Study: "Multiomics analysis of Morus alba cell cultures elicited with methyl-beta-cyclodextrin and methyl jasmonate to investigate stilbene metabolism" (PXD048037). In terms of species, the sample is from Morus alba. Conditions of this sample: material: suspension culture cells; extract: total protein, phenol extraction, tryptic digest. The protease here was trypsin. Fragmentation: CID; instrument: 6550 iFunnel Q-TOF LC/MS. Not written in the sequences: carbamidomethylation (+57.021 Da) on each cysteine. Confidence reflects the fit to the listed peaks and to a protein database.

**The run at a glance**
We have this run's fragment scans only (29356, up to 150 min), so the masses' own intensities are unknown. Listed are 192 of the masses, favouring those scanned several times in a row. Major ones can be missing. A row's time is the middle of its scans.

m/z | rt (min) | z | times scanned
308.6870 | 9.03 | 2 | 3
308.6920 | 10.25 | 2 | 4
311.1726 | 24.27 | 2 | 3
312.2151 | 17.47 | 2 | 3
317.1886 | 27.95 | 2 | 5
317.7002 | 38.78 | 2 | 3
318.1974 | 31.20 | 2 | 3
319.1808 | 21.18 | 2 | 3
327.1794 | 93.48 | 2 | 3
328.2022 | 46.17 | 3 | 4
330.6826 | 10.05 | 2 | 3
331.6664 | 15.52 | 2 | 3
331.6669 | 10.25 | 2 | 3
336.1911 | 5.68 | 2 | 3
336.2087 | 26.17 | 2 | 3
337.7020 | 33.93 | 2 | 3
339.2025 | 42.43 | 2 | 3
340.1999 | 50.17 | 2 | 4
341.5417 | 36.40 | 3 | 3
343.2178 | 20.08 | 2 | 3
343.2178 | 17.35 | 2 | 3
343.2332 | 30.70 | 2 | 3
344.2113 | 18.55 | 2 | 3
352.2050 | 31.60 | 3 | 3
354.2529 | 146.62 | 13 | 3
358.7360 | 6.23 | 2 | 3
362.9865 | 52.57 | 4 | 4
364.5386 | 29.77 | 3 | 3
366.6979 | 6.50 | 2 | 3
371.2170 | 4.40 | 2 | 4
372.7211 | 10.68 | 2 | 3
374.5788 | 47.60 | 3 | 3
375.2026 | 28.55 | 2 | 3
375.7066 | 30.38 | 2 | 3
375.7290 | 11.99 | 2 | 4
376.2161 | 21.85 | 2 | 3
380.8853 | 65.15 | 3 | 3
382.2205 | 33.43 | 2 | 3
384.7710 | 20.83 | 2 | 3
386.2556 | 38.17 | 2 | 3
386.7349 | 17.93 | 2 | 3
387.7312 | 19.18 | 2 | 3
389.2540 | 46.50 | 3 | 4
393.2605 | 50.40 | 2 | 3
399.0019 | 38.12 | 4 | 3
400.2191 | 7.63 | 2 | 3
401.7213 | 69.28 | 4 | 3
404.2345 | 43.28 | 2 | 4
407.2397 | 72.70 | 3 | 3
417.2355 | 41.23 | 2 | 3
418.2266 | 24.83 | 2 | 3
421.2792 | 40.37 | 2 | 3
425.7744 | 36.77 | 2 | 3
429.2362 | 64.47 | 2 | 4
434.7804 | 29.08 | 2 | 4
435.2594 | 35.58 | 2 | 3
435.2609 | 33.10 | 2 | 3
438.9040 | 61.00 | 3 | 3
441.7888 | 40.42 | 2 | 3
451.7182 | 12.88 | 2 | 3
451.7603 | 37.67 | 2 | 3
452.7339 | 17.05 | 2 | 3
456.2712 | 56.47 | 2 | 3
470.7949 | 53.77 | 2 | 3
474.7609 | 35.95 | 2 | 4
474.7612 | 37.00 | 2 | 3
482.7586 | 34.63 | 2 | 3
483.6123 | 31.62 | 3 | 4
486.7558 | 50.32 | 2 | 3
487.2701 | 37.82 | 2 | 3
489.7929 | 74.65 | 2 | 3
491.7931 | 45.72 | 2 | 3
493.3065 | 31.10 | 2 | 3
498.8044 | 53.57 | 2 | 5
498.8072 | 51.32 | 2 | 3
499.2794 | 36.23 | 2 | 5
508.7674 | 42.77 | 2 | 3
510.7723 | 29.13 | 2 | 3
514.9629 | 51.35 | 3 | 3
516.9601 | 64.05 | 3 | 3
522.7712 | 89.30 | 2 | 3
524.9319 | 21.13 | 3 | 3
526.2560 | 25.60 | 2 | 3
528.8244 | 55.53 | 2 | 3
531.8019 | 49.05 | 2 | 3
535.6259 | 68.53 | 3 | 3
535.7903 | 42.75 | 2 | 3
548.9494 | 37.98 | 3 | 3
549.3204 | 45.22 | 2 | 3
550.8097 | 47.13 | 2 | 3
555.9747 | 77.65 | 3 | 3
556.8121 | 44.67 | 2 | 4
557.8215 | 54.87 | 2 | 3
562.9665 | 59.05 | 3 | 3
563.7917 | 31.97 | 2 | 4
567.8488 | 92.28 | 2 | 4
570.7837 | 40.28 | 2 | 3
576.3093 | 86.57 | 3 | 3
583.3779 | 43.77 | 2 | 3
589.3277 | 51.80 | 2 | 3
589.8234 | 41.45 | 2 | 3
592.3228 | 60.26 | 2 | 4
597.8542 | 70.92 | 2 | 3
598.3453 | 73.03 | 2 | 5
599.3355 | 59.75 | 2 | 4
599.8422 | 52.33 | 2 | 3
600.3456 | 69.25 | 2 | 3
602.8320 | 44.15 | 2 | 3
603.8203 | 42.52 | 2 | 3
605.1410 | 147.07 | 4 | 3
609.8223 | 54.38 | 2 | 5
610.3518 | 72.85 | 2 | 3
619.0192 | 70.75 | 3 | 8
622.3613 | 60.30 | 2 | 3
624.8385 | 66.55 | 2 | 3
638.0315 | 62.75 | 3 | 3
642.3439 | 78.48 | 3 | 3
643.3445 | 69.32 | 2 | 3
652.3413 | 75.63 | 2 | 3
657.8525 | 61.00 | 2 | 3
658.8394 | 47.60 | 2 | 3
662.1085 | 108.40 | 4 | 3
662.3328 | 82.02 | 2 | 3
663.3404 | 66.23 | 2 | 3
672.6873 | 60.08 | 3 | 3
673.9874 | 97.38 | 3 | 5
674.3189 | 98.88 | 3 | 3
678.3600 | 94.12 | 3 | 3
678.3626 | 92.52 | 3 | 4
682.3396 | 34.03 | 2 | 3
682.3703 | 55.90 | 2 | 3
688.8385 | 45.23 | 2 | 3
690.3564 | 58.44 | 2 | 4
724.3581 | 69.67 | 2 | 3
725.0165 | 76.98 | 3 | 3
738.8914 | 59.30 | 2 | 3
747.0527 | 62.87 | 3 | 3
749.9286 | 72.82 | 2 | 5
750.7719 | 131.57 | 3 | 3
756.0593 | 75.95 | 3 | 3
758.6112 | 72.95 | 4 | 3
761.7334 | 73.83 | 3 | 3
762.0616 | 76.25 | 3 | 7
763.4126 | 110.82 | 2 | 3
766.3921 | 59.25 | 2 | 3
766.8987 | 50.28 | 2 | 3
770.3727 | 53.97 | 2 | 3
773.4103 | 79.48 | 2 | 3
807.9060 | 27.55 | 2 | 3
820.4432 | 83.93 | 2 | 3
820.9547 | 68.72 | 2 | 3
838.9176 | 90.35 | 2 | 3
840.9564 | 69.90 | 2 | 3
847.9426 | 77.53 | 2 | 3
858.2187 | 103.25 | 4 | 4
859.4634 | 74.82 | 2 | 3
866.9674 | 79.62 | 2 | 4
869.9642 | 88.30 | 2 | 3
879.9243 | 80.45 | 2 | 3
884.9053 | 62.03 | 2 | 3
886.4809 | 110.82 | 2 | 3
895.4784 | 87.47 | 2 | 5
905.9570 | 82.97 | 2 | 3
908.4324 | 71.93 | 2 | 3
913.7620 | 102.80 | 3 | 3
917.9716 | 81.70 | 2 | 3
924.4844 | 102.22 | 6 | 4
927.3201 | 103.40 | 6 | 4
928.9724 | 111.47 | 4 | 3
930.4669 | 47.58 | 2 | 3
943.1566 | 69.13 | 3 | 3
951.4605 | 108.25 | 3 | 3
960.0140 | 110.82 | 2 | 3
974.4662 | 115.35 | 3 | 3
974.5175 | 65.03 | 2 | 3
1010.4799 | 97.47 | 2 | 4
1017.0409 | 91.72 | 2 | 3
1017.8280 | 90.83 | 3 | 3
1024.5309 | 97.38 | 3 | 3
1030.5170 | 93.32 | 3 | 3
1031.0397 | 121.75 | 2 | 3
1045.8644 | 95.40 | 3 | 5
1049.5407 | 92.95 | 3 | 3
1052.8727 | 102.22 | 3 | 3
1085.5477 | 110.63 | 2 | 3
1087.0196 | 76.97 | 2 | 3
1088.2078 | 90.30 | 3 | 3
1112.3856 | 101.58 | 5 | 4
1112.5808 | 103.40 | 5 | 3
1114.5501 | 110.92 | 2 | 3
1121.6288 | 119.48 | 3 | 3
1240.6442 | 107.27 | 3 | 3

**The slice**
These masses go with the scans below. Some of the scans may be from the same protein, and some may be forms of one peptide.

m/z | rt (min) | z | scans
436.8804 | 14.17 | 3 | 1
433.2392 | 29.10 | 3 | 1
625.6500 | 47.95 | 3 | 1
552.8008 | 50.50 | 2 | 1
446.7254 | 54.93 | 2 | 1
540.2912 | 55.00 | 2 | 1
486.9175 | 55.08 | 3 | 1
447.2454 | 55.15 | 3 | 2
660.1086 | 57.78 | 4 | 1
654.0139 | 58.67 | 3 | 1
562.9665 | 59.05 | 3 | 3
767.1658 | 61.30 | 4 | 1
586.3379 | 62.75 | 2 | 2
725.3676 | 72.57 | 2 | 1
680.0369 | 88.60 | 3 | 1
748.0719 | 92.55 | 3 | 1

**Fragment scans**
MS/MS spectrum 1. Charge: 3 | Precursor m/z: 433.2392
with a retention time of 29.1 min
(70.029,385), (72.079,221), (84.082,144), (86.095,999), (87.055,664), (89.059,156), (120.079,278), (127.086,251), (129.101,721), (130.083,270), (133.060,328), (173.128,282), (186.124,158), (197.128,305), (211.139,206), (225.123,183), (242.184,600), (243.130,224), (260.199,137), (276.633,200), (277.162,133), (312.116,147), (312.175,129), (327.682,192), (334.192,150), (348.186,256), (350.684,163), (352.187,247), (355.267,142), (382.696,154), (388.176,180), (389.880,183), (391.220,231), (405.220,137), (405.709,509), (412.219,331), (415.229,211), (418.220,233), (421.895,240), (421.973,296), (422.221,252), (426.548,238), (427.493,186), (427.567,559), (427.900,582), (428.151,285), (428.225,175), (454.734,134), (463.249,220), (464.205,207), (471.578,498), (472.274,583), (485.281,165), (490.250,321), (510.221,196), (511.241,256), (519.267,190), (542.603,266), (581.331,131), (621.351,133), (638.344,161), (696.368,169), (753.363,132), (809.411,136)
Call: LKIDQNNPDLK
P(correct): 90%
Alternative assignments: -
Peaks accounted for: imm. L/I at 86.095, y1-18 at 129.101, imm. N at 87.055, b2 at 242.184, y4 at 472.274, precursor-17^3 13C at 427.900, precursor-17^3 at 427.567, y7-18^2 at 405.709, b9-17^2 at 511.241, b6-17^2 at 348.186, y6^2 at 350.684, b3 at 355.267, y2 at 260.199, b7-17 at 809.411, b5-17 at 581.331

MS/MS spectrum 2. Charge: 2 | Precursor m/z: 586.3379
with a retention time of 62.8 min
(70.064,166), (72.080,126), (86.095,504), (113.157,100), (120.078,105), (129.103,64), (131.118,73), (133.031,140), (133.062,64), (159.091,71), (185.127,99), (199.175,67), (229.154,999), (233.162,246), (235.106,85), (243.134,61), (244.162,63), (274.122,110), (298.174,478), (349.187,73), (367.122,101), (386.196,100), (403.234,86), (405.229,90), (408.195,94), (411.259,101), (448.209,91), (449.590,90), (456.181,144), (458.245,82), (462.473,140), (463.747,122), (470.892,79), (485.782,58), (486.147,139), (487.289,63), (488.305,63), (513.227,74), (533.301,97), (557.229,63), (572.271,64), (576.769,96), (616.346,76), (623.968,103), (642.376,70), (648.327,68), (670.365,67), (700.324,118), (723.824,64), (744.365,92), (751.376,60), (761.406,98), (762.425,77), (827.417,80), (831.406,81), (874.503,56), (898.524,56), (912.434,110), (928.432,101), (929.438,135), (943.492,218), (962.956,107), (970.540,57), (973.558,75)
Call: (+42.01)-GVVIIDGTTVR
P(correct): 99%
Alternative assignments: -
Peaks accounted for: imm. L/I at 86.095, b3 at 298.174, imm. V at 72.080, b4 at 411.259, y7 at 761.406, y5 at 533.301, y9 at 973.558, y6 at 648.327, y9^2 at 487.289, y8 at 874.503

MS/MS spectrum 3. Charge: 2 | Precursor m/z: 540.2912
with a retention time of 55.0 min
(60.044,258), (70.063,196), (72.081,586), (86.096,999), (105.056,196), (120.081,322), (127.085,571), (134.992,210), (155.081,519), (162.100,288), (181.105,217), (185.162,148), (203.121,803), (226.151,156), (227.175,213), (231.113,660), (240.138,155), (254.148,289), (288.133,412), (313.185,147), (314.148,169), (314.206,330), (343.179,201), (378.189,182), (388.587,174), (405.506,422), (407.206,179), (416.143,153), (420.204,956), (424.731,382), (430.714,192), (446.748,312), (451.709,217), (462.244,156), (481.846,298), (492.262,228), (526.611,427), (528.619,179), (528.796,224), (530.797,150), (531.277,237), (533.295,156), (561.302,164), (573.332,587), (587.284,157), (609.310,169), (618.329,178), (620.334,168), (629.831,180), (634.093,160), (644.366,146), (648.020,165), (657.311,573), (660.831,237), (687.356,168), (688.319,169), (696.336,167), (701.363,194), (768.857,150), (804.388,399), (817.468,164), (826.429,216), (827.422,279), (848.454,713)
Call: unidentified

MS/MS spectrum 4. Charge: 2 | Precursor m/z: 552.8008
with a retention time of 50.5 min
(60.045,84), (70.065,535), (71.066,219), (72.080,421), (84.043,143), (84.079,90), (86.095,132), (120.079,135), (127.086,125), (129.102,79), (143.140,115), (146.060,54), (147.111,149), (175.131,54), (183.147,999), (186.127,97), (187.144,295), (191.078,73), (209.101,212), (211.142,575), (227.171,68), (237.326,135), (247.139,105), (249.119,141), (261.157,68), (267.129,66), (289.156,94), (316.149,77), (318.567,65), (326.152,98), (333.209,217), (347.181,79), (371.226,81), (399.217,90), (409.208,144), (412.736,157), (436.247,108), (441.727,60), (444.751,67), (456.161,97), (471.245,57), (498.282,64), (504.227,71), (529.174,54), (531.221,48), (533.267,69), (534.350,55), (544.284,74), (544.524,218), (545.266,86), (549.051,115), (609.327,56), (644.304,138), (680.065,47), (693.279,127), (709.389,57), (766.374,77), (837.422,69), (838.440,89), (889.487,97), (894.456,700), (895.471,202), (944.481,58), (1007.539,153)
Call: PIGEVFESVK
P(correct): 99%
Alternative assignments: -
Peaks accounted for: a2 at 183.147, y8 at 894.456, b2 at 211.142, imm. P at 70.065, imm. V at 72.080, y3 at 333.209, y9 at 1007.539, y1 at 147.111, imm. E-18 at 84.043, imm. F at 120.079, imm. L/I at 86.095, internal IGEV at 399.217, imm. K-17 at 84.079, imm. S at 60.045, y1-18 at 129.102, internal ESV at 316.149, precursor-17^2 at 544.284, y7 at 837.422, y5 at 609.327

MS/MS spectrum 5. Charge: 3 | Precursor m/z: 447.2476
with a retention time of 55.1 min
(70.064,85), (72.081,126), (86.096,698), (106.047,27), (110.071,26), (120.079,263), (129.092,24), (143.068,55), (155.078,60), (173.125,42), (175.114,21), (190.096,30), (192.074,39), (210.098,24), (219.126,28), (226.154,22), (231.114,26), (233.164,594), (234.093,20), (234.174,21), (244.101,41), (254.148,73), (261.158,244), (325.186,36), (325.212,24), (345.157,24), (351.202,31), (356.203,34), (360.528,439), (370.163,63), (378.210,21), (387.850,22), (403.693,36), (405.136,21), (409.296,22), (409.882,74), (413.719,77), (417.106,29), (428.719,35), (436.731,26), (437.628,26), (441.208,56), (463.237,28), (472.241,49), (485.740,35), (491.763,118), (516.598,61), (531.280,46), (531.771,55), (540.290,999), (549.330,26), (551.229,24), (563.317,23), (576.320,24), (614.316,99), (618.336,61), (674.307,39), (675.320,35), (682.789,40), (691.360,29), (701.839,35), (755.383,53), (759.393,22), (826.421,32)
Call: IFPGVAHGWTVR
P(correct): 90%
Alternative assignments: -
Peaks accounted for: y10^2 at 540.290, imm. L/I at 86.096, a2 at 233.164, y10^3 at 360.528, imm. F at 120.079, b2 at 261.158, imm. V at 72.081, y9^2 at 491.763, imm. P at 70.064, y7^2 at 413.719, internal PGV at 254.148, y5 at 618.336, y10-17^2 at 531.771, y6 at 755.383, y10-18^2 at 531.280, internal PGVA at 325.186, y7 at 826.421, imm. H at 110.071, internal GWT at 345.157

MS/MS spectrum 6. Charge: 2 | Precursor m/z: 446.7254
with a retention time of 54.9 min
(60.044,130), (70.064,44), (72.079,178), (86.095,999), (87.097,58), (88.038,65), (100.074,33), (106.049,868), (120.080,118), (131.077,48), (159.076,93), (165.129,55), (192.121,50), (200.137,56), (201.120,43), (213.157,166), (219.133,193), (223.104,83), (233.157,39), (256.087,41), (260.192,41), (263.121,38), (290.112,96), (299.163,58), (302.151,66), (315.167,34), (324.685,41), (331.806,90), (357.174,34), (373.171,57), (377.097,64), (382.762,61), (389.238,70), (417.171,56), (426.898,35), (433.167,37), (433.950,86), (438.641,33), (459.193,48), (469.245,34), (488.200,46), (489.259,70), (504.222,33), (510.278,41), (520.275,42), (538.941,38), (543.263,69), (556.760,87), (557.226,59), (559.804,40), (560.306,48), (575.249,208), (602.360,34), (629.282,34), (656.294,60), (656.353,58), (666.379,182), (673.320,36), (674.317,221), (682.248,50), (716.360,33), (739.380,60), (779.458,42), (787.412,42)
Call: ASDVMAVLS
P(correct): 99%
Alternative assignments: -
Peaks accounted for: imm. L/I at 86.095, y1 at 106.049, b7 at 674.317, b6 at 575.249, y2 at 219.133, imm. V at 72.079, internal VL at 213.157, imm. S at 60.044, b2 at 159.076, y4 at 389.238, internal VMA at 302.151, y1-18 at 88.038, b4 at 373.171, y2-18 at 201.120, y5 at 520.275, b8 at 787.412, y7-18 at 716.360

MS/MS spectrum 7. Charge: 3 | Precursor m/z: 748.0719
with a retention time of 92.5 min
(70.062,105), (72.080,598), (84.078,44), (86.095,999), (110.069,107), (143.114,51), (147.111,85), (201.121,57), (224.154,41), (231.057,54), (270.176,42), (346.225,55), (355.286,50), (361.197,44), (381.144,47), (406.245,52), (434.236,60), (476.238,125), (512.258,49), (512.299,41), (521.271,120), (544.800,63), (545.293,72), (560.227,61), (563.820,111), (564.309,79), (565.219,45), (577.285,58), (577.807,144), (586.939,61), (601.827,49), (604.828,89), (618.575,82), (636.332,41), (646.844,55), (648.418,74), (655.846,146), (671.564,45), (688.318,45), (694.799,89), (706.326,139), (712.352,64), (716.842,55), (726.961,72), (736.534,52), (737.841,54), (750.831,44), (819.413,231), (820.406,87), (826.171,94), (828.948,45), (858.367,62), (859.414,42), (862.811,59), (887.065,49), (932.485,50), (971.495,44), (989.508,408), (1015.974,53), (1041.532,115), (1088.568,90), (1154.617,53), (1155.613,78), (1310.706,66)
Call: HLILK(+43.01)YDDIVGILETDDVK
P(correct): 90%
Alternative assignments: -
Peaks accounted for: imm. L/I at 86.095, imm. V at 72.080, y9 at 989.508, y7 at 819.413, b11^2 at 655.846, b9^2 at 577.807, y6 at 706.326, y4 at 476.238, b8^2 at 521.271, b8 at 1041.532, imm. H at 110.069, y10 at 1088.568, y1 at 147.111, b5 at 648.418, b11 at 1310.706, y10^2 at 544.800, y5 at 577.285, b3-18 at 346.225, b11-18^2 at 646.844, b9 at 1154.617, b6^2 at 406.245, y8 at 932.485, b8-18^2 at 512.258, y6-18 at 688.318, y9-18 at 971.495

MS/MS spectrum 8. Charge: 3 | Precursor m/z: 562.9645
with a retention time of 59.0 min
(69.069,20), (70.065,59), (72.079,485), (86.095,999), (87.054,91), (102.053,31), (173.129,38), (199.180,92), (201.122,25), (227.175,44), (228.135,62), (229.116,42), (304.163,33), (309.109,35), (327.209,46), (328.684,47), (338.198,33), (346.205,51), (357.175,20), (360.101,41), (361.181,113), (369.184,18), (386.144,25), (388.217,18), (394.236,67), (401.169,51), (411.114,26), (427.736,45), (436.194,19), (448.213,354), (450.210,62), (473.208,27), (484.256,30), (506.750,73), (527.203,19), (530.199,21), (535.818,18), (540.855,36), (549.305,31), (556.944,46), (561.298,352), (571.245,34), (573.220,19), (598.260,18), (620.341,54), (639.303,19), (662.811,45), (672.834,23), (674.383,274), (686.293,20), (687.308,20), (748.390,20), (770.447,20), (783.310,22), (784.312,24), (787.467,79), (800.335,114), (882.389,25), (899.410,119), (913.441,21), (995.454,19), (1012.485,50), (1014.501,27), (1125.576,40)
Call: not identified

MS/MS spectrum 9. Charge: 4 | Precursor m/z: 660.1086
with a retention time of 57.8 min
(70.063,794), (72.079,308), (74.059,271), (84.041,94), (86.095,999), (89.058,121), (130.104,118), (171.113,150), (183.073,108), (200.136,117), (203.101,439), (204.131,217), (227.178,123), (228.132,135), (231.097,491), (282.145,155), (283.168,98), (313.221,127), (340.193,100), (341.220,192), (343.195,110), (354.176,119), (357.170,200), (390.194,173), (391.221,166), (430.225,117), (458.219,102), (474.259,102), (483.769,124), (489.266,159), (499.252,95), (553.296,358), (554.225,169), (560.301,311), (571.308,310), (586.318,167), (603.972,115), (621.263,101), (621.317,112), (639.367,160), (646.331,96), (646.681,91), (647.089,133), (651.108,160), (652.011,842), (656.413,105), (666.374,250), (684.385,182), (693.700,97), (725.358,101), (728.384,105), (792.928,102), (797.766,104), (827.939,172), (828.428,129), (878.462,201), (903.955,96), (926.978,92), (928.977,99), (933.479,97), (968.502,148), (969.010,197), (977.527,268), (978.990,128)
Call: TEGGILLPTTAQTKPQGGEVVAVGEGK
P(correct): 99%
Alternative assignments: -
Peaks accounted for: imm. L/I at 86.095, y20^3 at 652.011, imm. P at 70.063, b2 at 231.097, a2 at 203.101, b6-18 at 553.296, y6 at 560.301, b6 at 571.308, imm. V at 72.079, y1^2 at 74.059, y20^2 at 977.527, b7-18 at 666.374, y2 at 204.131, y18^2 at 878.462, y20-17^2 at 969.010, b7 at 684.385, y4 at 390.194, y17^2 at 827.939, y5 at 489.266, internal GI at 171.113, y20-18^2 at 968.502, internal GGI at 228.132, a5 at 430.225, y15^2 at 728.384, b5 at 458.219, y19^2 at 928.977, internal PTTAQ at 499.252

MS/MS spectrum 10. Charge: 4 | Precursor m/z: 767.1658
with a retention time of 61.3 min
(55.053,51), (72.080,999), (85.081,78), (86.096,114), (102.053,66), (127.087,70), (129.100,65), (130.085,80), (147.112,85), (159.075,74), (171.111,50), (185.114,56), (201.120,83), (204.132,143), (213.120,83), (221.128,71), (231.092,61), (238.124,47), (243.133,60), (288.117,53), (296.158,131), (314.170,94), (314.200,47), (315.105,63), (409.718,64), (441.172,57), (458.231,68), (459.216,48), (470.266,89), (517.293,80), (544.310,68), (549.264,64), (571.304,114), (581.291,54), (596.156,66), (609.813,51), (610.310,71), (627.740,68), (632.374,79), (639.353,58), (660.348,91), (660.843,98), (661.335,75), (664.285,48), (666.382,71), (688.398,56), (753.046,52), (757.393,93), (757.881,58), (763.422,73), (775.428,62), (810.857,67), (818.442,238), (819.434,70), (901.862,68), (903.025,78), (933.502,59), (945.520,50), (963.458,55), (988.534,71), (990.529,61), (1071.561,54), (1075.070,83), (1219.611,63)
Call: TEGGILLPTTAQTKPQGGEVVAVGEGK(+43.01)TVGK
P(correct): 35%
Alternative assignments: -
Peaks accounted for: imm. V at 72.080, y2 at 204.132, b6 at 571.304, imm. L/I at 86.096, y1 at 147.112, internal TV at 201.120, b22^2 at 1075.070, y1-17 at 130.085, y6 at 632.374, b8-18 at 763.422, y10 at 988.534, b7-18 at 666.382, y11^2 at 544.310, imm. E at 102.053, y1-18 at 129.100, y8^2 at 409.718, b2 at 231.092, y19-18^2 at 933.502, b3 at 288.117, internal GI at 171.111, internal EGK(+43.01)T at 459.216

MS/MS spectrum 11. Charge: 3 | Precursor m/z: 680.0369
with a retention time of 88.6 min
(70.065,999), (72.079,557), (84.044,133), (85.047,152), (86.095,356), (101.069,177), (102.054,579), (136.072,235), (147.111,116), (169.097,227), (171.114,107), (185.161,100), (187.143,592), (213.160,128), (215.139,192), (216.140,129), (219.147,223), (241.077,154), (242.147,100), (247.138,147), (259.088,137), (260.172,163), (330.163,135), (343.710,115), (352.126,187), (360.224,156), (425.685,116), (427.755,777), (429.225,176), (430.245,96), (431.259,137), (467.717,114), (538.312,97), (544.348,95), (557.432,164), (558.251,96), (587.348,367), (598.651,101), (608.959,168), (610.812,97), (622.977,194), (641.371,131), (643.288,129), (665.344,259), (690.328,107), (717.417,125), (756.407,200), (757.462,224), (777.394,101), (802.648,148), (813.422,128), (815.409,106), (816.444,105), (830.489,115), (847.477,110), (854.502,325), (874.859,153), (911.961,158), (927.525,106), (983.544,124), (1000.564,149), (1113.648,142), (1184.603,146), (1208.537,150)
Call: VLTDLVDGLEEPAVAVELR
P(correct): 90%
Alternative assignments: -
Peaks accounted for: imm. P at 70.065, y8^2 at 427.755, imm. E at 102.054, imm. V at 72.079, y5 at 587.348, imm. L/I at 86.095, y8 at 854.502, b7 at 756.407, b11 at 1184.603, internal LTD at 330.163, imm. E-18 at 84.044, b2 at 213.160, b8 at 813.422, y9 at 983.544, y6^2 at 343.710, internal AVA at 242.147, a2 at 185.161
Another precursor seems to contribute: VFLAIIEDLQAK, charge 2, m/z 680.40; its peaks: y1 at 147.111, b3 at 360.224, b4 at 431.259, b5 at 544.348, y7 at 816.444, y9 at 1000.564, y10 at 1113.648

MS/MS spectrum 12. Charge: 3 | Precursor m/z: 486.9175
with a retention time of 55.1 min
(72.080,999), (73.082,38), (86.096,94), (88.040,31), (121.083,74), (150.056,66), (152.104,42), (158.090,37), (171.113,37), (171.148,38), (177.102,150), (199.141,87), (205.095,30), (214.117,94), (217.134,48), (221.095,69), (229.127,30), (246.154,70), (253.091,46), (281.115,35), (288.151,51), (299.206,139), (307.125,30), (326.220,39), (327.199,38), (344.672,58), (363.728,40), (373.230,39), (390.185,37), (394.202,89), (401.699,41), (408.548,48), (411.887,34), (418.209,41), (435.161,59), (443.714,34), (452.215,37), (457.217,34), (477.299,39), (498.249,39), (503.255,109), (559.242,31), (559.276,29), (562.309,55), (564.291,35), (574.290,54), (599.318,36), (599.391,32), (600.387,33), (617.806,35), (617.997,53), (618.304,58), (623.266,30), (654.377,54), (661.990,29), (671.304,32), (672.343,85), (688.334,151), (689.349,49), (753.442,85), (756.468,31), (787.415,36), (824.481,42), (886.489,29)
Call: GGVIMDVVNAEQAR
P(correct): 99%
Alternative assignments: -
Peaks accounted for: imm. V at 72.080, y6 at 688.334, a4 at 299.206, y4 at 503.255, imm. L/I at 86.096, b3 at 214.117, y7^2 at 394.202, b7 at 672.343, y2 at 246.154, y6^2 at 344.672, y5 at 574.290, imm. V 13C at 73.082, b4 at 327.199, y1-17 at 158.090, y7 at 787.415, y6-17 at 671.304, imm. D at 88.040, y2-17 at 229.127, y8 at 886.489

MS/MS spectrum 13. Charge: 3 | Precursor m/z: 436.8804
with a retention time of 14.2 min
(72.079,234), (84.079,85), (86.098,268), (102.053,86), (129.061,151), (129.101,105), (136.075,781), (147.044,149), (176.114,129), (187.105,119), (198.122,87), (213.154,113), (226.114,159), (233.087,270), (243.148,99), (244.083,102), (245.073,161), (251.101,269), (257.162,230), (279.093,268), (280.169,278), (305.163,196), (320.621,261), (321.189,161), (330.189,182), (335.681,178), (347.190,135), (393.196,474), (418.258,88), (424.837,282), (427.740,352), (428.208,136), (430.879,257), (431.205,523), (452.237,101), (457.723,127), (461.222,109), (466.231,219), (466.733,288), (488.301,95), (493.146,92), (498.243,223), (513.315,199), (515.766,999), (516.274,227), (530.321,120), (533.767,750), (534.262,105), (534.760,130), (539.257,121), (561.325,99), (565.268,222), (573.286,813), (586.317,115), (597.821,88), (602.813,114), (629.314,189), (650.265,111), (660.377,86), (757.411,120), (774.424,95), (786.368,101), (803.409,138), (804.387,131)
Call: YDVQDEAANKR
P(correct): 98%
Alternative assignments: -
Peaks accounted for: y9^2 at 515.766, y10^2 at 573.286, imm. Y at 136.075, precursor-17^3 at 431.205, y7-18^2 at 393.196, y5^2 at 280.169, a2 at 251.101, b2 at 279.093, precursor-18^3 at 430.879, imm. V at 72.079, y8^2 at 466.231, y6-18^2 at 335.681, y7 at 803.409, y8-17^2 at 457.723, y7-17 at 786.368, y4 at 488.301

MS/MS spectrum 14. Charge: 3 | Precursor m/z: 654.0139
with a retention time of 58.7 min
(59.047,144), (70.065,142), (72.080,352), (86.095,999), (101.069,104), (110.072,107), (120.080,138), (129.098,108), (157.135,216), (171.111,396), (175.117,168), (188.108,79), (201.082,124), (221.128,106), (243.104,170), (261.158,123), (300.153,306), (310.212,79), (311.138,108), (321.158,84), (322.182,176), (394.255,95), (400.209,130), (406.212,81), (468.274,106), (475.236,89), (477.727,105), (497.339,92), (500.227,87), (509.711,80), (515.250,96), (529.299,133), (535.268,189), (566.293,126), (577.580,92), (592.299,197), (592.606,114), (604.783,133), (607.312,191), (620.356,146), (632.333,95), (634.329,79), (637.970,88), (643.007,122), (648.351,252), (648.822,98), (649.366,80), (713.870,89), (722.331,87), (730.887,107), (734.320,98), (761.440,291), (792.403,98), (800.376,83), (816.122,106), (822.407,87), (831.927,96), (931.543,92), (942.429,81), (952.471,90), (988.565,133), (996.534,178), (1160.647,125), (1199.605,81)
Call: VAEAEEK(+43.01)TAGGLLLTEASK
P(correct): 85%
Alternative assignments: -
Peaks accounted for: imm. L/I at 86.095, b2 at 171.111, imm. V at 72.080, b3 at 300.153, y7 at 761.440, y6 at 648.351, y5 at 535.268, y10 at 988.565, y12 at 1160.647, y14^2 at 730.887, b9-18^2 at 477.727, b10^2 at 515.250, y9 at 931.543, b5 at 500.227, b7 at 800.376, b12 at 1199.605

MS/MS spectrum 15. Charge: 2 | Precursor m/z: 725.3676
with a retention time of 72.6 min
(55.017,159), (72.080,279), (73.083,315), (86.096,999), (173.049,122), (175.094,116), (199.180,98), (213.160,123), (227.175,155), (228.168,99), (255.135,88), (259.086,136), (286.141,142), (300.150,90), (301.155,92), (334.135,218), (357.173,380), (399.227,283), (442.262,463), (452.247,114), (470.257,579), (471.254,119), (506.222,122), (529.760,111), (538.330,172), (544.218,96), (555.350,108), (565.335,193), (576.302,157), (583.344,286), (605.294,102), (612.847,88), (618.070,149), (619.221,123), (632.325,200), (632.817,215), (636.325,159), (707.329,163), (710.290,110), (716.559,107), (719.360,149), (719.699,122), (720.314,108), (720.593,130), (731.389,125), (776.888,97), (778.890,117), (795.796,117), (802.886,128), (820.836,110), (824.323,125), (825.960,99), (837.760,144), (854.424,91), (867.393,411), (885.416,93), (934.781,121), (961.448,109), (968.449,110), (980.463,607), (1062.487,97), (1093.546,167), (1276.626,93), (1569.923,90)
Call: ADLGIIFDTDVDR
P(correct): 99%
Alternative assignments: -
Peaks accounted for: imm. L/I at 86.096, y8 at 980.463, b5 at 470.257, a5 at 442.262, y7 at 867.393, b4 at 357.173, b6 at 583.344, imm. V at 72.080, y11^2 at 632.325, b6-18 at 565.335, y9 at 1093.546, b5-18 at 452.247, y6 at 720.314, a6 at 555.350, y5 at 605.294, b3 at 300.150

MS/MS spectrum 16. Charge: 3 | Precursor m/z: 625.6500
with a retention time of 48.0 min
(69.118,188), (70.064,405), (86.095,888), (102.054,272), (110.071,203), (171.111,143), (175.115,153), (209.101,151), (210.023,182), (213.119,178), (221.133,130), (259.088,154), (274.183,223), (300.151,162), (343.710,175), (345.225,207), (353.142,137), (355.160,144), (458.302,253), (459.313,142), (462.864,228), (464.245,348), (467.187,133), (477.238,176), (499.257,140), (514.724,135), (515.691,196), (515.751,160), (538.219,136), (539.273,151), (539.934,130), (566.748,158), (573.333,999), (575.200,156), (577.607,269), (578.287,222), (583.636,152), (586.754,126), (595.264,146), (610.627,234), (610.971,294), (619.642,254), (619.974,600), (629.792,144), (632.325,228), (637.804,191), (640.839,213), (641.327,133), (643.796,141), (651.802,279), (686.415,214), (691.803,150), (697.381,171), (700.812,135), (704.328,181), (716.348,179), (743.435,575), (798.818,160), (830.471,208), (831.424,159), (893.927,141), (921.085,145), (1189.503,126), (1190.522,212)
Call: no confident match

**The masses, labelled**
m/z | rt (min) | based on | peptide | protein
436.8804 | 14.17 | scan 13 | YDVQDEAANKR | Dienelactone hydrolase domain-containing protein (W9SA73)
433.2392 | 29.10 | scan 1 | LKIDQNNPDLK | phosphoglucomutase (alpha-D-glucose-1,6-bisphosphate-dependent) (W9SPR1)
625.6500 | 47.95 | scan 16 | unassigned | -
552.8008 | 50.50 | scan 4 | PIGEVFESVK | UMP-CMP kinase (W9RFW9)
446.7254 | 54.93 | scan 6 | ASDVMAVLS | 20 kDa chaperonin, chloroplastic (W9R4V1)
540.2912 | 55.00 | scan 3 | unassigned | -
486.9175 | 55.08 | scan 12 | GGVIMDVVNAEQAR | pyridoxal 5'-phosphate synthase (glutamine hydrolyzing) (W9RXB1)
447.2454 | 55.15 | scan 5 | IFPGVAHGWTVR | Dienelactone hydrolase domain-containing protein (W9SA73)
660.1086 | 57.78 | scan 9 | TEGGILLPTTAQTKPQGGEVVAVGEGK | 20 kDa chaperonin, chloroplastic (W9R4V1)
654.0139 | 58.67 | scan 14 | VAEAEEK(+43.01)TAGGLLLTEASK | 20 kDa chaperonin, chloroplastic (W9R4V1)
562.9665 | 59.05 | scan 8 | unassigned | -
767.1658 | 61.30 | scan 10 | TEGGILLPTTAQTKPQGGEVVAVGEGK(+43.01)TVGK (only a guess) | 20 kDa chaperonin, chloroplastic (W9R4V1), if the peptide is right
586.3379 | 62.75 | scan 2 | (+42.01)-GVVIIDGTTVR | EF-hand domain-containing protein (W9RFZ5)
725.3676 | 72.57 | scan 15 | ADLGIIFDTDVDR | phosphoglucomutase (alpha-D-glucose-1,6-bisphosphate-dependent) (W9SPR1)
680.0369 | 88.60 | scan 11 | VLTDLVDGLEEPAVAVELR | phosphoglucomutase (alpha-D-glucose-1,6-bisphosphate-dependent) (W9SPR1)
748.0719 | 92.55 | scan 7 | HLILK(+43.01)YDDIVGILETDDVK | 20 kDa chaperonin, chloroplastic (W9R4V1)

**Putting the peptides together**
- Scans 1, 11 and 15: 3 peptides of phosphoglucomutase (alpha-D-glucose-1,6-bisphosphate-dependent) (L484_001565, W9SPR1, Morus notabilis). These scans cover residues 354-366 and 491-520 of its 616 residues.
- Scans 5 and 13: 2 peptides of Dienelactone hydrolase domain-containing protein (L484_010045, W9SA73, Morus notabilis). These scans cover residues 200-222 of its 239 residues.
- Scans 6, 7, 9 and 14: 4 peptides of 20 kDa chaperonin, chloroplastic (L484_004086, W9R4V1, Morus notabilis). These scans cover residues 82-108, 142-160, 173-191 and 247-255 of its 255 residues. Scan 10 may belong here too.